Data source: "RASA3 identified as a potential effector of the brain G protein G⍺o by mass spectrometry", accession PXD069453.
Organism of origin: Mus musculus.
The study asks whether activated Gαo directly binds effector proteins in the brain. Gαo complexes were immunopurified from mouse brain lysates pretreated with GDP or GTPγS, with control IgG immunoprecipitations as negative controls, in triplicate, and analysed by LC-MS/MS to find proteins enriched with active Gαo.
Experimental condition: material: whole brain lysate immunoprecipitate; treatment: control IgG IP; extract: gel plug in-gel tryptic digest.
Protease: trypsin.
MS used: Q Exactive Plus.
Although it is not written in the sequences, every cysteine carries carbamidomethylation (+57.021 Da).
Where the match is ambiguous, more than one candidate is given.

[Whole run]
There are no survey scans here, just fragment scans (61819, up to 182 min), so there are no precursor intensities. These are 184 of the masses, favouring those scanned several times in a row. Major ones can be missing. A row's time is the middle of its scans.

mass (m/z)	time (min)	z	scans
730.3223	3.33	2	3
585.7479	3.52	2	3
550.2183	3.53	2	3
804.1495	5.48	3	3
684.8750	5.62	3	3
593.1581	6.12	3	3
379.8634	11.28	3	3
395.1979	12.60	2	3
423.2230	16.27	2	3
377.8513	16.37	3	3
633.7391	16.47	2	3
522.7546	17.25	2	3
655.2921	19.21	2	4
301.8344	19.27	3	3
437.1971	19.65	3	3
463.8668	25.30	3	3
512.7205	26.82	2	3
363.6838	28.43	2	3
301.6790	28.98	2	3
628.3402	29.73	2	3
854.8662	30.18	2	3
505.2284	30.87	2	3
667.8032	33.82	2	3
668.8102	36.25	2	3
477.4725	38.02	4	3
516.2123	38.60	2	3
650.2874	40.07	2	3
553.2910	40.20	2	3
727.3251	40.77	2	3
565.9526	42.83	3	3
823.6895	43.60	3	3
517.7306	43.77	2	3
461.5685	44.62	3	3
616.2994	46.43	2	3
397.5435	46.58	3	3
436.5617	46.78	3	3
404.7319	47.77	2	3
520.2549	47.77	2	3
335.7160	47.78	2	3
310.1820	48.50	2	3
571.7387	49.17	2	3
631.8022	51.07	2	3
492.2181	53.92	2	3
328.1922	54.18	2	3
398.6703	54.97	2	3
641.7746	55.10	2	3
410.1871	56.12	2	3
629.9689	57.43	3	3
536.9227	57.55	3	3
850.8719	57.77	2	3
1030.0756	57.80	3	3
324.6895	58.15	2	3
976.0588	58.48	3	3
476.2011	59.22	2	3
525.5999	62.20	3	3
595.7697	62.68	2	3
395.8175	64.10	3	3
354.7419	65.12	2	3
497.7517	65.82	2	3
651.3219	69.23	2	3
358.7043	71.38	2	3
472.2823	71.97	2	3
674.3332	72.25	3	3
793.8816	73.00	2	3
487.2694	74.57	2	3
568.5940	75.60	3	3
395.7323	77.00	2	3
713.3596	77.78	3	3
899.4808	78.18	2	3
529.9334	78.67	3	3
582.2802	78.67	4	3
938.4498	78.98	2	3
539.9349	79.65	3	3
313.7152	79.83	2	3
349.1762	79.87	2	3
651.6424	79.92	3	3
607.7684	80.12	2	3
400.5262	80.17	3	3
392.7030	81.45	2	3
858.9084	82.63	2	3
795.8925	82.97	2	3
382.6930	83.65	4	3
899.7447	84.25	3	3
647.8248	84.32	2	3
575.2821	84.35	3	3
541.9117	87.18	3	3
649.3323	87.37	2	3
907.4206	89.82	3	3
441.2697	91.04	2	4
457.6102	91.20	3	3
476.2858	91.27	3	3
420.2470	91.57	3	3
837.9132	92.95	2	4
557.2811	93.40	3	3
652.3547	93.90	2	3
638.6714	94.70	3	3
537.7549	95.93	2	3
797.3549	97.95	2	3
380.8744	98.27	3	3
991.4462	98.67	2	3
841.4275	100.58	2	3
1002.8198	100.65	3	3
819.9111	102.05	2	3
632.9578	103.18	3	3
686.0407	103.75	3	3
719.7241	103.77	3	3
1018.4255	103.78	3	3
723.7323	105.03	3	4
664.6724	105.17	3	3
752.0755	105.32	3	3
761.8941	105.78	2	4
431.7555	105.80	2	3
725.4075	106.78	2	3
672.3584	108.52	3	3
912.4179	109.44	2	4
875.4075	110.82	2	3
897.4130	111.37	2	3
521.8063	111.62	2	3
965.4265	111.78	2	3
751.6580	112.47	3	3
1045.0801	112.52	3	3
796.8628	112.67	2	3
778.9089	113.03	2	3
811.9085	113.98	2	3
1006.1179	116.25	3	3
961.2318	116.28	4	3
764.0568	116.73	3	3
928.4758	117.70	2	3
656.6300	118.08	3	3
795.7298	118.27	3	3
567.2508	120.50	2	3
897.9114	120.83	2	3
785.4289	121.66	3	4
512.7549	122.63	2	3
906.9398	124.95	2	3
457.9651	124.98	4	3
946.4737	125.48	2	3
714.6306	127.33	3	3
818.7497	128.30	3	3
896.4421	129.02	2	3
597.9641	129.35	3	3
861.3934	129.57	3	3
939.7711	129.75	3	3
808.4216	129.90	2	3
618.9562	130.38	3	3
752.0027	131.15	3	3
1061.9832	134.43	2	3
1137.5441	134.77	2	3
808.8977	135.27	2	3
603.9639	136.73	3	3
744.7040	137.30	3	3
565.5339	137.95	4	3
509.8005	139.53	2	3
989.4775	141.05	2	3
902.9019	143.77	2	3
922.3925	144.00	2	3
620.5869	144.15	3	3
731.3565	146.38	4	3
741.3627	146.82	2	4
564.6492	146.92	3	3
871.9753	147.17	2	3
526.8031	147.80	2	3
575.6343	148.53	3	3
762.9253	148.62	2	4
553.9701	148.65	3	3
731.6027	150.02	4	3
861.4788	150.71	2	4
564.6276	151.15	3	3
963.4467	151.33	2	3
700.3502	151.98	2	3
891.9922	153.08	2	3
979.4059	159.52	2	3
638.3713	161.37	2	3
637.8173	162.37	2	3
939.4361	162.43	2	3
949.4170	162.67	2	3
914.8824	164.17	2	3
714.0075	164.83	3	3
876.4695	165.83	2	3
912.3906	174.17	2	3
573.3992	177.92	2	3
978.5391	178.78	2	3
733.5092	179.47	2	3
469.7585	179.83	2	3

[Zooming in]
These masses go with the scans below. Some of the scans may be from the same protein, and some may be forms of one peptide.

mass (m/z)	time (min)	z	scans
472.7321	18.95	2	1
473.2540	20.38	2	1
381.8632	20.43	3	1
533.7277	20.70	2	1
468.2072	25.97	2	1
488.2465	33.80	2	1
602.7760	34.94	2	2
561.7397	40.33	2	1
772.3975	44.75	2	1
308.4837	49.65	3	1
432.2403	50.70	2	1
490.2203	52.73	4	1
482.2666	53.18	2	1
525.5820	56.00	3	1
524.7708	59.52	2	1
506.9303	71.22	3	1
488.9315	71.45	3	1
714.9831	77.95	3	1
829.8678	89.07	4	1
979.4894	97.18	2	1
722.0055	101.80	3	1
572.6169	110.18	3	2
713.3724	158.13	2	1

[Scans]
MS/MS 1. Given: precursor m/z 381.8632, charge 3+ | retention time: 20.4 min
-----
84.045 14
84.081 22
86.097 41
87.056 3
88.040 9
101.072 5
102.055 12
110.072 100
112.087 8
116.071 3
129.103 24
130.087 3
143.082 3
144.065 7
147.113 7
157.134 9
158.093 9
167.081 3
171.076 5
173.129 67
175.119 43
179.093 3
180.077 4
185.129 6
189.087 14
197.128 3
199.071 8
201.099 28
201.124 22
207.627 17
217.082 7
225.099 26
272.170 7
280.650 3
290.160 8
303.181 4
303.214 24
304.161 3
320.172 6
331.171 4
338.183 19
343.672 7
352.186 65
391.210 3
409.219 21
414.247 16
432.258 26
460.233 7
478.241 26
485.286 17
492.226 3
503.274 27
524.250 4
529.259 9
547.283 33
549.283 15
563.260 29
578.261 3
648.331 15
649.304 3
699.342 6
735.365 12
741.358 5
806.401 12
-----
Peptide candidates:
1) HSLASTDEKR: 0.99
Protein: Prolow-density lipoprotein receptor-related protein 1 (Lrp1, Q91ZX7)
Explained peaks: immonium E-H2O 84.045; immonium K-NH3 84.081; immonium L/I 86.097; immonium D 88.040; immonium E 102.055; immonium H 110.072; immonium R-NH3 112.087; internal-LA-CO 157.134; y1-NH3 158.093; internal-ST-H2O 171.076; internal-SL-CO 173.129; y1 175.119; internal-LA 185.129; internal-ST 189.087; internal-TD-H2O 199.071; internal-SL 201.124; y3-H2O²⁺ 207.627; internal-TD 217.082; b2 225.099; y2 303.214; b3-H2O 320.172; b3 338.183; b4-H2O 391.210; b4 409.219; y3-H2O 414.247; y3 432.258; b5-H2O 478.241; y4 547.283; y5 648.331; y6 735.365; y7 806.401

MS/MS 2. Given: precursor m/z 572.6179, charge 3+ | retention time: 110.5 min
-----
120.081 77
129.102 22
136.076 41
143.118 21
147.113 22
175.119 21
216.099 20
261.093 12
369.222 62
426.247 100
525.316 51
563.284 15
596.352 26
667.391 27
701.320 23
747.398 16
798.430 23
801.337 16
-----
Peptide candidates:
1) SQN(deam)GSLGSSVMAAVGPPR: 0.90
Protein: Signal-induced proliferation-associated 1-like protein 1 (Sipa1l1, Q8C0T5)
Explained peaks: y1 175.119; b2 216.099; y3 369.222; y4 426.247; y5 525.316; y6 596.352; y7 667.391; y8 798.430; b9-H2O 801.337

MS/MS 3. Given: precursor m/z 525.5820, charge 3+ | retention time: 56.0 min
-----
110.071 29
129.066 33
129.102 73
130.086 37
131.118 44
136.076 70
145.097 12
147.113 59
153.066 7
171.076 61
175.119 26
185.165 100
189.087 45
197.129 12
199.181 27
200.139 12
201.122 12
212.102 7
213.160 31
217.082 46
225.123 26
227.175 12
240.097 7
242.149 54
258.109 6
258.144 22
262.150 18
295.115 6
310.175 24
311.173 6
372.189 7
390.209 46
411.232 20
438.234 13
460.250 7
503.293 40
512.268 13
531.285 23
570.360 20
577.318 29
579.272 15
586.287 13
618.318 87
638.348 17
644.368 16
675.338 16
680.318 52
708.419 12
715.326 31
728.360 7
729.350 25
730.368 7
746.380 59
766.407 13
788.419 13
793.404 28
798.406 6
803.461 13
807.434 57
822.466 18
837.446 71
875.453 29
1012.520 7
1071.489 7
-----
Peptide candidates:
1) TDSTGTHSLYTTYK: 0.99
Protein: Signal-induced proliferation-associated 1-like protein 1 (Sipa1l1, Q8C0T5) (or a close relative)
Explained peaks: immonium H 110.071; y1-H2O 129.102; y1-NH3 130.086; immonium Y 136.076; y1 147.113; a2 189.087; b2 217.082; y2 310.175; y7²⁺ 438.234; y4 512.268; y5 675.338; y6 788.419; y7 875.453; y8 1012.520

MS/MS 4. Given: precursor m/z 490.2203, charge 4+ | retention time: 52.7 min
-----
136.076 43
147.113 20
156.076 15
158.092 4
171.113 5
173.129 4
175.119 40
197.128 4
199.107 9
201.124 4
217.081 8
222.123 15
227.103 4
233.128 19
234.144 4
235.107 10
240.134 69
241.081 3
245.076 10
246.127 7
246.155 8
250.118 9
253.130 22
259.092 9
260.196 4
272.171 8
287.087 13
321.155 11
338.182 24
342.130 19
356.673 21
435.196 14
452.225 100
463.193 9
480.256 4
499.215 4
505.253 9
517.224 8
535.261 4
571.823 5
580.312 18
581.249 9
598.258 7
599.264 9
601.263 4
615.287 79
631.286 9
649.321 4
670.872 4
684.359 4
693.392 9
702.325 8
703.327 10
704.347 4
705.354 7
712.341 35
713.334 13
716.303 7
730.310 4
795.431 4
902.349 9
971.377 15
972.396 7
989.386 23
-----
Peptide candidates:
1) EKPEDMKEN(deam)GSPYNYR: 0.90
Protein: Signal-induced proliferation-associated 1-like protein 1 (Sipa1l1, Q8C0T5)
Explained peaks: immonium Y 136.076; y1-NH3 158.092; y1 175.119; internal-PE-CO 199.107; internal-ED-CO 217.081; internal-PE 227.103; b2-H2O 240.134; internal-ED 245.076; y2-NH3 321.155; y2 338.182; internal-PED 342.130; y5²⁺ 356.673; y3-NH3 435.196; y3 452.225; y4-NH3 598.258; b5 599.264; internal-PEDMK 601.263; y4 615.287; y5 712.341; b6 730.310

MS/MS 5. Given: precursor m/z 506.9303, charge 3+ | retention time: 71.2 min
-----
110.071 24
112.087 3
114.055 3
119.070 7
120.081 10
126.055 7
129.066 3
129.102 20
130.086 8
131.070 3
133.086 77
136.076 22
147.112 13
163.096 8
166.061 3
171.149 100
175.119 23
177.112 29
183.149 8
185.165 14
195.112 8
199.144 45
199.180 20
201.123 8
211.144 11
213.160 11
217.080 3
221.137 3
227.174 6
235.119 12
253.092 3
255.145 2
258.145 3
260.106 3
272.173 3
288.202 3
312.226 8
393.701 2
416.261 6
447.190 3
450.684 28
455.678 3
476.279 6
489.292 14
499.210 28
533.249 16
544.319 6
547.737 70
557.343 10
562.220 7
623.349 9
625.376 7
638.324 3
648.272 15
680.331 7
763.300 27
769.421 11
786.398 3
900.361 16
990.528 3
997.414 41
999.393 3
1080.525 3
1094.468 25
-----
Peptide candidates:
1) VVIIPPHDDCTPR: 0.99
Protein: Signal-induced proliferation-associated 1-like protein 1 (Sipa1l1, Q8C0T5)
Explained peaks: immonium H 110.071; immonium R-NH3 112.087; a2 171.149; y1 175.119; internal-IP-CO 183.149; internal-VI-CO 185.165; internal-PP 195.112; b2 199.144; internal-II-CO 199.180; internal-IP 211.144; internal-VI 213.160; internal-II 227.174; internal-PH 235.119; internal-HD 253.092; y2-NH3 255.145; y2 272.173; b3 312.226; y7²⁺ 450.684; y8²⁺ 499.210; y4 533.249; y9²⁺ 547.737; y5 648.272; y6 763.300; y7 900.361; y8 997.414; y9 1094.468

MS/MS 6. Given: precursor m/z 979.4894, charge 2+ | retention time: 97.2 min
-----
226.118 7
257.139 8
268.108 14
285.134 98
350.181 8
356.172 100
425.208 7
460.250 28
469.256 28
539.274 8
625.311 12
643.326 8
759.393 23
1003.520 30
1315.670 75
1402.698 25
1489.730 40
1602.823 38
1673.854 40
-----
Peptide candidates:
1) FHALSSPQSPFPTTPTSR: 0.90
Protein: Signal-induced proliferation-associated 1-like protein 1 (Sipa1l1, Q8C0T5)
Explained peaks: internal-PQ 226.118; a2 257.139; b2 285.134; b3 356.172; y4 460.250; b4 469.256; b6-H2O 625.311; b6 643.326; y7 759.393; y9 1003.520; y12 1315.670; y13 1402.698; y14 1489.730; y15 1602.823; y16 1673.854

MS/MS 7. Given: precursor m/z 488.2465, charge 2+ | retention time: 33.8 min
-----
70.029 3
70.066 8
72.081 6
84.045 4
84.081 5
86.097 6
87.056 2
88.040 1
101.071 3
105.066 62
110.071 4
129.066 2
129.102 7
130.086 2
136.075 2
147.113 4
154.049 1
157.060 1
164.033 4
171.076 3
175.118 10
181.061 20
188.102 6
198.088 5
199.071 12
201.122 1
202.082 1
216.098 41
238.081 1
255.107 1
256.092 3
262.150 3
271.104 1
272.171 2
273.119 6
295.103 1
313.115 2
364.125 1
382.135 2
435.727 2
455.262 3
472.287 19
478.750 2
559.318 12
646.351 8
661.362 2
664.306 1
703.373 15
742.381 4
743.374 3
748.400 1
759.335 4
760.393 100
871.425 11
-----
Peptide candidates:
1) SQGGSSPLSR: 0.99
Protein: Signal-induced proliferation-associated 1-like protein 1 (Sipa1l1, Q8C0T5)
Explained peaks: immonium P 70.066; immonium Q-NH3 84.045; immonium L/I 86.097; immonium Q 101.071; y1 175.118; a2 188.102; b2-H2O 198.088; b2-NH3 199.071; internal-LS 201.122; internal-GGS 202.082; b2 216.098; b3-H2O 255.107; b3-NH3 256.092; y2 262.150; b3 273.119; b4-NH3 313.115; y9-H2O²⁺ 435.727; y4-NH3 455.262; y4 472.287; y5 559.318; y6 646.351; y7 703.373; y8-H2O 742.381; y8 760.393; y9-NH3 871.425

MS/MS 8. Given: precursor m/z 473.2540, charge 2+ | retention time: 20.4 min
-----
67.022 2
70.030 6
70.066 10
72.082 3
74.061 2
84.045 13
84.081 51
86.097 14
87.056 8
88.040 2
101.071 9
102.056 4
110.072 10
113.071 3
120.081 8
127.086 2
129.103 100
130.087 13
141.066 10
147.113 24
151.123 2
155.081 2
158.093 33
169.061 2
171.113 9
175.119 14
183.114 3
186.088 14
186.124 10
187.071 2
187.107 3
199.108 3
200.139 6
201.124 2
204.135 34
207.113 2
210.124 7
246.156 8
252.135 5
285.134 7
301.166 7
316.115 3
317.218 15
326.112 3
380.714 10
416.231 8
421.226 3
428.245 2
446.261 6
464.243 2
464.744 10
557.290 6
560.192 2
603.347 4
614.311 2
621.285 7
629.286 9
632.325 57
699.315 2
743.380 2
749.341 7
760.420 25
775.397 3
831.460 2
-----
Peptide candidates:
1) NAKGEELGK: 0.99
Protein: Signal-induced proliferation-associated 1-like protein 1 (Sipa1l1, Q8C0T5)
Explained peaks: immonium E-H2O 84.045; immonium K-NH3 84.081; immonium L/I 86.097; a1 87.056; immonium E 102.056; y1-H2O 129.103; y1-NH3 130.087; y1 147.113; a2 158.093; b2-NH3 169.061; internal-LG 171.113; b2 186.088; y2-H2O 186.124; internal-GE 187.071; y2-NH3 187.107; internal-AK 200.139; y2 204.135; internal-GEE 316.115; y3 317.218; y7²⁺ 380.714; y8²⁺ 416.231; y4 446.261; prec-NH3²⁺ 464.744; y5-H2O 557.290; y6-H2O 614.311; b6 629.286; y6 632.325; y7 760.420; y8 831.460

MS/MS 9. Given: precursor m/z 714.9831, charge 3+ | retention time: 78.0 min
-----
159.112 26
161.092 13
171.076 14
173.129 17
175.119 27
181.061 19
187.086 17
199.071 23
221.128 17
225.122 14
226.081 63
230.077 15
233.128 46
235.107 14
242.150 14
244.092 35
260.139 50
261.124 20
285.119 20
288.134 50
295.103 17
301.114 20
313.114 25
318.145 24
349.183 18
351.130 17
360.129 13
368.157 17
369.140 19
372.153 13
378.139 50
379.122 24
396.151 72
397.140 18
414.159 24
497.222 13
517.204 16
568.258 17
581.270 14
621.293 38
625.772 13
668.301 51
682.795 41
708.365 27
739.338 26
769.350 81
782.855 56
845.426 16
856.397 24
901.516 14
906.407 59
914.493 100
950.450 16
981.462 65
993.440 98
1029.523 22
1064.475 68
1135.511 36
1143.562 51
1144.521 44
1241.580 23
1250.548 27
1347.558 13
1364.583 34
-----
Peptide candidates:
1) ENSTFSINDAASHTSTMSSR: 0.99
Protein: Signal-induced proliferation-associated 1-like protein 1 (Sipa1l1, Q8C0T5)
Explained peaks: y1 175.119; b2-H2O 226.081; internal-ND 230.077; internal-FS 235.107; b2 244.092; internal-NDA 301.114; b3-H2O 313.114; y3 349.183; internal-NDAA 372.153; b4-H2O 414.159; y9²⁺ 497.222; y11²⁺ 568.258; y5 581.270; y12²⁺ 625.772; y6 668.301; y13²⁺ 682.795; y14²⁺ 739.338; y7 769.350; y15²⁺ 782.855; y8 906.407; y9 993.440; y10 1064.475; y11 1135.511; y12 1250.548; y13-NH3 1347.558; y13 1364.583

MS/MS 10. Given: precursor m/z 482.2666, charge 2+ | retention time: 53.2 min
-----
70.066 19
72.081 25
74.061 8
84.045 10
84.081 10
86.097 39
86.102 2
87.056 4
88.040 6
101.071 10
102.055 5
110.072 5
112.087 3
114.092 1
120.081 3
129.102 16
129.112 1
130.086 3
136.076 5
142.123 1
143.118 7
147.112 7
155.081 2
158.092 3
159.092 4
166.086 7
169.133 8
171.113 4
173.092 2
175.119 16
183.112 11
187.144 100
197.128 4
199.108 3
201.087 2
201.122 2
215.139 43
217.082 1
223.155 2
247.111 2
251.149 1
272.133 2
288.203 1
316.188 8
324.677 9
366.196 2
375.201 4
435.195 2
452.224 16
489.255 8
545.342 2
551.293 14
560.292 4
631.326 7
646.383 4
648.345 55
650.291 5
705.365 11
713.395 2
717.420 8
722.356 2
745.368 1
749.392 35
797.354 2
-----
Peptide candidates:
1) TITPVYNR: 0.99
Protein: Tight junction protein 1 (Tjp1, P39447)
Explained peaks: immonium P 70.066; immonium V 72.081; a1 74.061; immonium L/I 86.097; immonium N 87.056; immonium R-NH3 112.087; immonium R 129.112; immonium Y 136.076; y1-NH3 158.092; internal-TP-CO 171.113; y1 175.119; a2 187.144; b2-H2O 197.128; internal-TP 199.108; b2 215.139; y2-NH3 272.133; b3 316.188; y5²⁺ 324.677; y6-H2O²⁺ 366.196; y6²⁺ 375.201; y3-NH3 435.195; y3 452.224; y4 551.293; y5-NH3 631.326; y5 648.345; y6 749.392

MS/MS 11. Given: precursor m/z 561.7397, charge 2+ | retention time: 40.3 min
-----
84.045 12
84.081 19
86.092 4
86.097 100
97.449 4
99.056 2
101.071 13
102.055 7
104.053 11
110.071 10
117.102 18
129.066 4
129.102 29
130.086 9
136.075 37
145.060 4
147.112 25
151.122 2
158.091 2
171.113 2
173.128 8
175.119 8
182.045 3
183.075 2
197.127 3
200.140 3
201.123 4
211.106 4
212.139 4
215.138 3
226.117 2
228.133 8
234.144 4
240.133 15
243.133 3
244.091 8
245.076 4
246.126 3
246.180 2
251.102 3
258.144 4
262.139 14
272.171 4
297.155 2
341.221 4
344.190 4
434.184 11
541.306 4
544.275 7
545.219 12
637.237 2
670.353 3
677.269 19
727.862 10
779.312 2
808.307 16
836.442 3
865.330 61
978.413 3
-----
Peptide candidates:
1) GSLGMDQGDDK: 0.99
Protein: Signal-induced proliferation-associated 1-like protein 1 (Sipa1l1, Q8C0T5)
Explained peaks: immonium Q-NH3 84.045; immonium K-NH3 84.081; immonium L/I 86.097; immonium Q 101.071; immonium M 104.053; y1-H2O 129.102; y1-NH3 130.086; b2 145.060; y1 147.112; internal-LG 171.113; internal-SL-CO 173.128; internal-SL 201.123; b3-H2O 240.133; internal-DQ 244.091; b3 258.144; y2 262.139; b4-H2O 297.155; y4 434.184; y5-NH3 545.219; y6 677.269; y7 808.307; y8 865.330; y9 978.413

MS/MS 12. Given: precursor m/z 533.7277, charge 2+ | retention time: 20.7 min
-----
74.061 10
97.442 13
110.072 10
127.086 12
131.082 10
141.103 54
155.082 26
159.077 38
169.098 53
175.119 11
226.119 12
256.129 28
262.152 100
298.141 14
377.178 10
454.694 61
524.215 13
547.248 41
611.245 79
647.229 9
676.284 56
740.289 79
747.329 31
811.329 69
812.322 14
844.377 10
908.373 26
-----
Peptide candidates:
1) TGPAESM(ox)DSR: 0.99
Protein: Signal-induced proliferation-associated 1-like protein 1 (Sipa1l1, Q8C0T5)
Explained peaks: a1 74.061; internal-GP-CO 127.086; a2 131.082; internal-PA-CO 141.103; internal-GP 155.082; b2 159.077; internal-PA 169.098; y1 175.119; internal-GPA 226.119; b3 256.129; y2 262.152; internal-PAE 298.141; y3 377.178; y8²⁺ 454.694; y4 524.215; y5-CH4SO 547.248; y5 611.245; y6 740.289; y7-CH4SO 747.329; y7 811.329; y8-CH4SO 844.377; y8 908.373

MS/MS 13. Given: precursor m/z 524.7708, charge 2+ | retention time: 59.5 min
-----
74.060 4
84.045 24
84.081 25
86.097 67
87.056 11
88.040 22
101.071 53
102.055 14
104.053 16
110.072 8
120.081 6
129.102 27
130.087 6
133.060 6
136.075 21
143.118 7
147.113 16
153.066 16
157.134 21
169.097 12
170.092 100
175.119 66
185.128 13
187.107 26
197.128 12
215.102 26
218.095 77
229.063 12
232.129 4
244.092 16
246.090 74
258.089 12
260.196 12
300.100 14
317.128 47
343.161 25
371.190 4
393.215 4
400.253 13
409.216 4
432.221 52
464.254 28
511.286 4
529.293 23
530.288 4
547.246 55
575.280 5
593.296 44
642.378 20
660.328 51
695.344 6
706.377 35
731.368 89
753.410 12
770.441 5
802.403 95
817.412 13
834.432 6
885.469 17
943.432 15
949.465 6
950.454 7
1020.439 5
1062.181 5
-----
Peptide candidates:
1) VDQLEGM(ox)LK: 0.99
Protein: Signal-induced proliferation-associated 1-like protein 1 (Sipa1l1, Q8C0T5)
Explained peaks: immonium E-H2O 84.045; immonium K-NH3 84.081; immonium L/I 86.097; immonium D 88.040; immonium Q 101.071; immonium E 102.055; immonium M 104.053; y1-H2O 129.102; y1-NH3 130.087; y1 147.113; a2 187.107; b2 215.102; y2 260.196; b3 343.161; internal-QLE 371.190; y4-CH4SO 400.253; y4 464.254; y5-CH4SO 529.293; y5-H2O 575.280; y5 593.296; y6-CH4SO 642.378; y6 706.377; y7-CH4SO 770.441; y7-NH3 817.412; y7 834.432; y8-CH4SO 885.469; y8 949.465

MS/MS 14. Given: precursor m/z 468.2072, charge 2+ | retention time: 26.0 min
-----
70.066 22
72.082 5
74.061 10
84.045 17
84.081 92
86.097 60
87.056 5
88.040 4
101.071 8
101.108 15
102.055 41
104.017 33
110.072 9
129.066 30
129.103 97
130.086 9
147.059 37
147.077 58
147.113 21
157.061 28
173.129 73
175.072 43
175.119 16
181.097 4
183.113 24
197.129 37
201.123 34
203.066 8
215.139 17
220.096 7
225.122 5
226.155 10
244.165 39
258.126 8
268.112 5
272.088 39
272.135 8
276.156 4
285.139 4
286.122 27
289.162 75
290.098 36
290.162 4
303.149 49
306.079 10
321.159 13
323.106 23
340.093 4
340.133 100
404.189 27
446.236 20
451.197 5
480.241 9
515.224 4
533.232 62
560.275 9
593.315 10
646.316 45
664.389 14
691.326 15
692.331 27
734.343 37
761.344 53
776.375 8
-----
Peptide candidates:
1) SSDLEDNR: 0.99
Protein: Signal-induced proliferation-associated 1-like protein 1 (Sipa1l1, Q8C0T5)
Explained peaks: immonium E-H2O 84.045; immonium L/I 86.097; immonium N 87.056; immonium D 88.040; immonium E 102.055; a2 147.077; b2-H2O 157.061; b2 175.072; y1 175.119; b3-H2O 272.088; y2-NH3 272.135; y2 289.162; b3 290.098; y3 404.189; y4-H2O 515.224; y4 533.232; y5 646.316; y6 761.344

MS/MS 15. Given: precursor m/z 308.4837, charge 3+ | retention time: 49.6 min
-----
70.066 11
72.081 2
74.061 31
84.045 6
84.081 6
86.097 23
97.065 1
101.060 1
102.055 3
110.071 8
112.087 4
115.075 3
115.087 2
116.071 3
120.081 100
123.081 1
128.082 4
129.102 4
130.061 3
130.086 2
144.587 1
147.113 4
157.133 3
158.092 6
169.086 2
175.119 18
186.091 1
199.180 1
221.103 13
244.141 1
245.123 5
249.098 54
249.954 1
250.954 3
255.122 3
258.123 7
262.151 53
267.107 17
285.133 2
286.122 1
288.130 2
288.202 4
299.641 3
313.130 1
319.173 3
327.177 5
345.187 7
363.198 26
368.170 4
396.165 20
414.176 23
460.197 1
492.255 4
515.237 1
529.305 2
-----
Peptide candidates:
1) EHFFTSR: 0.95
Protein: Signal-induced proliferation-associated 1-like protein 1 (Sipa1l1, Q8C0T5)
Explained peaks: immonium T 74.061; immonium E-H2O 84.045; a1 102.055; immonium H 110.071; immonium R-NH3 112.087; immonium F 120.081; y1-NH3 158.092; y1 175.119; y2-H2O 244.141; y2-NH3 245.123; b2-H2O 249.098; y2 262.151; b2 267.107; internal-HF 285.133; y3-H2O 345.187; y3 363.198; b3-H2O 396.165; b3 414.176; y4-H2O 492.255

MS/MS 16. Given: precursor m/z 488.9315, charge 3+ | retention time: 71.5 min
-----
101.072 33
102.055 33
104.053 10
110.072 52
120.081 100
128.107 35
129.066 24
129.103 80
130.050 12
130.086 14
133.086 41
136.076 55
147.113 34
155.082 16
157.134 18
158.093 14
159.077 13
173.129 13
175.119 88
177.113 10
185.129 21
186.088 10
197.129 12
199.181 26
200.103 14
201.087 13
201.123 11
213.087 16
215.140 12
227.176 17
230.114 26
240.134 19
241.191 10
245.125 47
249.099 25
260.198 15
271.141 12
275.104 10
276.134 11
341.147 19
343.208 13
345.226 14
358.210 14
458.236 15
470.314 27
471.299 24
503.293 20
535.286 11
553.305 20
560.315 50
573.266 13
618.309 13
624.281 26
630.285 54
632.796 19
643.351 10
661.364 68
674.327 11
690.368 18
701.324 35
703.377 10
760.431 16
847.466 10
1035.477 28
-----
Peptide candidates:
1) IAAAQYSVTGSAVAR: 0.99
Protein: Clathrin coat assembly protein AP180 (Snap91, Q61548)
Explained peaks: immonium Q 101.072; immonium Y 136.076; a2 157.134; y1-NH3 158.093; y1 175.119; b2 185.129; internal-AAQ 271.141; y3 345.226; y5 503.293; y6 560.315; y7-H2O 643.351; y7 661.364; y8 760.431; y9 847.466

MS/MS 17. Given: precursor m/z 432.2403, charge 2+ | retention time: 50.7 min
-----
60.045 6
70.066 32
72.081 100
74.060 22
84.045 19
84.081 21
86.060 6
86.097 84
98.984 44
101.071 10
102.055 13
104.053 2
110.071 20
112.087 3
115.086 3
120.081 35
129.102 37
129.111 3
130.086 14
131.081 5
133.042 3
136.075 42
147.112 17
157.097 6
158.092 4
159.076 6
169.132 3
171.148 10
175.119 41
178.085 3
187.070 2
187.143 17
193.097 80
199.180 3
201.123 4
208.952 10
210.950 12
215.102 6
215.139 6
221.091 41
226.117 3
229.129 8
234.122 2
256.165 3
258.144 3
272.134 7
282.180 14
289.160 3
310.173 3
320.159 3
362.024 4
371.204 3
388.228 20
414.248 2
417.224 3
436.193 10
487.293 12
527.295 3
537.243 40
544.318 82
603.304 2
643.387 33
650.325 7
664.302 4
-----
Peptide candidates:
1) GYVGVVNR: 0.99
Protein: Dynamin-3 (Dnm3, Q8BZ98)
Explained peaks: immonium V 72.081; immonium R-NH3 112.087; internal-VG-CO 129.102; immonium Y 136.075; internal-VG 157.097; y1-NH3 158.092; y1 175.119; a2 193.097; b2 221.091; internal-VGV 256.165; y2-NH3 272.134; y2 289.160; b3 320.159; y3-NH3 371.204; y3 388.228; y4 487.293; y5-NH3 527.295; y5 544.318; y6 643.387

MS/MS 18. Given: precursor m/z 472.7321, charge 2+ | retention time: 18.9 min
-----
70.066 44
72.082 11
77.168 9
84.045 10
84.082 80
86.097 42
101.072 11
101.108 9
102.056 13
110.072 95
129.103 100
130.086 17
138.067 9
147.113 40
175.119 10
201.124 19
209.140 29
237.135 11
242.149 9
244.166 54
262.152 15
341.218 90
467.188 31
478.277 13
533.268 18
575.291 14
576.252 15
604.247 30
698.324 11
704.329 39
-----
Peptide candidates:
1) HVDDHPPK: 0.99
Protein: Tight junction protein 1 (Tjp1, P39447)
Explained peaks: immonium P 70.066; immonium V 72.082; immonium K-NH3 84.082; immonium K 101.108; immonium H 110.072; y1-H2O 129.103; y1-NH3 130.086; y1 147.113; a2 209.140; b2 237.135; y2 244.166; y3 341.218; b4 467.188; y4 478.277; y5-H2O 575.291; a5 576.252; b5 604.247

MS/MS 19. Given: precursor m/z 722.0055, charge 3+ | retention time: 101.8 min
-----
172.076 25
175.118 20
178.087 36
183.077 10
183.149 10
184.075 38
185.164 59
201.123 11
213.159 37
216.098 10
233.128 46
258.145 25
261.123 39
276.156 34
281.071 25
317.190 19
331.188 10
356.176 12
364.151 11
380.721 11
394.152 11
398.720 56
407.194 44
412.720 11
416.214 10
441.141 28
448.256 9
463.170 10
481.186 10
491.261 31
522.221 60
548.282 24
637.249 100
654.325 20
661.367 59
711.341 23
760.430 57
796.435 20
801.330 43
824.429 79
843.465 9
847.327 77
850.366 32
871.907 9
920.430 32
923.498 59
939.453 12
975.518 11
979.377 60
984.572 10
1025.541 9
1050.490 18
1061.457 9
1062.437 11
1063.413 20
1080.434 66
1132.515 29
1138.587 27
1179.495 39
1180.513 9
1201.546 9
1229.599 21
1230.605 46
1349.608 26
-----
Peptide candidates: not identified

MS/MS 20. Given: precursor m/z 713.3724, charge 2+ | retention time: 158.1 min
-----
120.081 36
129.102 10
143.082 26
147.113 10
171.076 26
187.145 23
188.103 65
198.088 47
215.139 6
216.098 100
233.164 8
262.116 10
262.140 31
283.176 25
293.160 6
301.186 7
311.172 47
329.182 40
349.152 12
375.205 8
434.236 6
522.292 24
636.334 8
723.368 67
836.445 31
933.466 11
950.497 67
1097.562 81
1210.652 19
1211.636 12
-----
Peptide candidates:
1) NTLFNLSNFLDK: 0.99
Protein: Clathrin coat assembly protein AP180 (Snap91, Q61548) (or a close relative)
Explained peaks: immonium F 120.081; y1-H2O 129.102; y1 147.113; internal-TL-CO 187.145; a2 188.103; b2-H2O 198.088; internal-TL 215.139; b2 216.098; y2 262.140; a3 301.186; b3-H2O 311.172; b3 329.182; internal-SNF 349.152; internal-LFN 375.205; y4 522.292; y5 636.334; y6 723.368; y7 836.445; y8-NH3 933.466; y8 950.497; y9 1097.562; y10 1210.652

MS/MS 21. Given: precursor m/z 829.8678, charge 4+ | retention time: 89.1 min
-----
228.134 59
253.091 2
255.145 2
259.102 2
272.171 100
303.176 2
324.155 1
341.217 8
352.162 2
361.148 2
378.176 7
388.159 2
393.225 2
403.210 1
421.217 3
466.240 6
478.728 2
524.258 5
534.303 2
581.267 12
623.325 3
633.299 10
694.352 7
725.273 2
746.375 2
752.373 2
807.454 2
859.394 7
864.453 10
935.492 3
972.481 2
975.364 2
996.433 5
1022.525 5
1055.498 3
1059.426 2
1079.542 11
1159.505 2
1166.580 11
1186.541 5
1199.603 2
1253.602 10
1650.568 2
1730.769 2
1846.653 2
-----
Peptide candidates:
1) VQIPVSHPDPEPVSDNEDDSYDEEVHDPR: 0.90
Protein: Tight junction protein 1 (Tjp1, P39447)
Explained peaks: b2 228.134; internal-HD 253.091; y2-NH3 255.145; y2 272.171; internal-PEP 324.155; b3 341.217; internal-VHD 352.162; internal-PVSH 421.217; y4 524.258; y5 623.325; internal-PVSHPD 633.299; y6 752.373; y8 996.433; y18²⁺ 1059.426; y9 1159.505; b11 1199.603

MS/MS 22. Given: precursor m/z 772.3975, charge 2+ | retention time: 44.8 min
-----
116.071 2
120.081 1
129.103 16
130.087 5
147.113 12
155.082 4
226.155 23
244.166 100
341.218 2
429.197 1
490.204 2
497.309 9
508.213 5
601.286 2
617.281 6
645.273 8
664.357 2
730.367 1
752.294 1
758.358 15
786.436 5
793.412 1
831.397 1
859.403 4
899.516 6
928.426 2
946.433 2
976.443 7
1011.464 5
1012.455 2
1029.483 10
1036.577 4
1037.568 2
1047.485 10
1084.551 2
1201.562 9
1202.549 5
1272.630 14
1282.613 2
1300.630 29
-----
Peptide candidates:
1) SEGPHHITSTPGVPK: 0.99
Protein: Signal-induced proliferation-associated 1-like protein 1 (Sipa1l1, Q8C0T5)
Explained peaks: y1-H2O 129.103; y1-NH3 130.087; y1 147.113; internal-GP 155.082; y2-H2O 226.155; y2 244.166; internal-GPHH 429.197; b5-H2O 490.204; y5 497.309; b5 508.213; b12²⁺ 601.286; a6 617.281; b6 645.273; y13²⁺ 664.357; a7 730.367; b7 758.358; y8 786.436; b8 859.403; y9 899.516; b9-H2O 928.426; b9 946.433; b10-H2O 1029.483; y10 1036.577; b10 1047.485; b12 1201.562; a13 1272.630; b13-H2O 1282.613; b13 1300.630

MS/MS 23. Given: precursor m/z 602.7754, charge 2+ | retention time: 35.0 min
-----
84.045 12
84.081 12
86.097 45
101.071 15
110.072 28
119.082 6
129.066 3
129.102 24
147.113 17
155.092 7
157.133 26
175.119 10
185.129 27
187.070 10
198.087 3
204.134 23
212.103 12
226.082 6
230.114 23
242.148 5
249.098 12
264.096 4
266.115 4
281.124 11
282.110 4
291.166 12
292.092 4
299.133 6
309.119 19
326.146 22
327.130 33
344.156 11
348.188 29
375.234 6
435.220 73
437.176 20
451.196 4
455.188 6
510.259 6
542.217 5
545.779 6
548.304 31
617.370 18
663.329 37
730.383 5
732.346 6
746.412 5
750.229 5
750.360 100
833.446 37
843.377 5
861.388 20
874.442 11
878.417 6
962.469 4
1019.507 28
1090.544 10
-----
Peptide candidates:
1) (pyro)-QNTQSDISGSGK: 0.99
Protein: Signal-induced proliferation-associated 1-like protein 1 (Sipa1l1, Q8C0T5)
Explained peaks: a1 84.045; immonium K-NH3 84.081; immonium L/I 86.097; immonium Q 101.071; y1-H2O 129.102; y1 147.113; a2 198.087; y2 204.134; internal-TQ-H2O 212.103; b2 226.082; internal-TQ 230.114; y3 291.166; a3 299.133; b3-H2O 309.119; internal-NTQ-H2O 326.146; b3 327.130; internal-NTQ 344.156; y4 348.188; y5 435.220; b4-H2O 437.176; b4 455.188; b5 542.217; y6 548.304; y7 663.329; y8-H2O 732.346; y8 750.360; y9-NH3 861.388; y9 878.417

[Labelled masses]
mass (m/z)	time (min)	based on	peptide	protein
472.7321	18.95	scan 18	HVDDHPPK	Tjp1
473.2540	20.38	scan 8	NAKGEELGK	Sipa1l1
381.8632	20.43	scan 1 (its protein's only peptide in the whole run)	HSLASTDEKR	Lrp1 (rests on one peptide)
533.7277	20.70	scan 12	TGPAESM(ox)DSR	Sipa1l1
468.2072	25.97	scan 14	SSDLEDNR	Sipa1l1
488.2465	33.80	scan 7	SQGGSSPLSR	Sipa1l1
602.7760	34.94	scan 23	(pyro)-QNTQSDISGSGK	Sipa1l1
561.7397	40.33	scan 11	GSLGMDQGDDK	Sipa1l1
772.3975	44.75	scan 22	SEGPHHITSTPGVPK	Sipa1l1
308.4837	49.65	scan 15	EHFFTSR	Sipa1l1
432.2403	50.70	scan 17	GYVGVVNR	Dnm3
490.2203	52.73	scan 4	EKPEDMKEN(deam)GSPYNYR	Sipa1l1
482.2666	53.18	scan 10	TITPVYNR	Tjp1
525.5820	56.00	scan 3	TDSTGTHSLYTTYK	Sipa1l1 (or a close relative)
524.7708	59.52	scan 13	VDQLEGM(ox)LK	Sipa1l1
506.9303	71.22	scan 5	VVIIPPHDDCTPR	Sipa1l1
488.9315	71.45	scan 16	IAAAQYSVTGSAVAR	Snap91
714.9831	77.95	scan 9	ENSTFSINDAASHTSTMSSR	Sipa1l1
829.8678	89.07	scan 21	VQIPVSHPDPEPVSDNEDDSYDEEVHDPR	Tjp1
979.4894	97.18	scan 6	FHALSSPQSPFPTTPTSR	Sipa1l1
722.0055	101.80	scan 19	unassigned	-
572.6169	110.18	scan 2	SQN(deam)GSLGSSVMAAVGPPR	Sipa1l1
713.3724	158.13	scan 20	NTLFNLSNFLDK	Snap91 (or a close relative)

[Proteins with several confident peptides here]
- Scans 2, 3, 4, 5, 6, 7, 8, 9, 11, 12, 13, 14, 15, 22 and 23: 15 peptides of Signal-induced proliferation-associated 1-like protein 1 (Sipa1l1, Q8C0T5). These scans cover residues 41-73, 143-152, 301-317, 396-406, 521-536, 665-678, 1022-1034, 1188-1199, 1379-1408, 1539-1556, 1574-1580 and 1719-1727 of its 1782 residues. 1 of the peptides could also come from a close relative.
- Scans 10, 18 and 21: 3 peptides of Tight junction protein 1 (Tjp1, P39447). These scans cover residues 112-140, 358-365 and 1516-1523 of its 1745 residues.
- Scans 16 and 20: 2 peptides of Clathrin coat assembly protein AP180 (Snap91, Q61548). These scans cover residues 10-24 and 101-112 of its 901 residues. 1 of the peptides could also come from a close relative.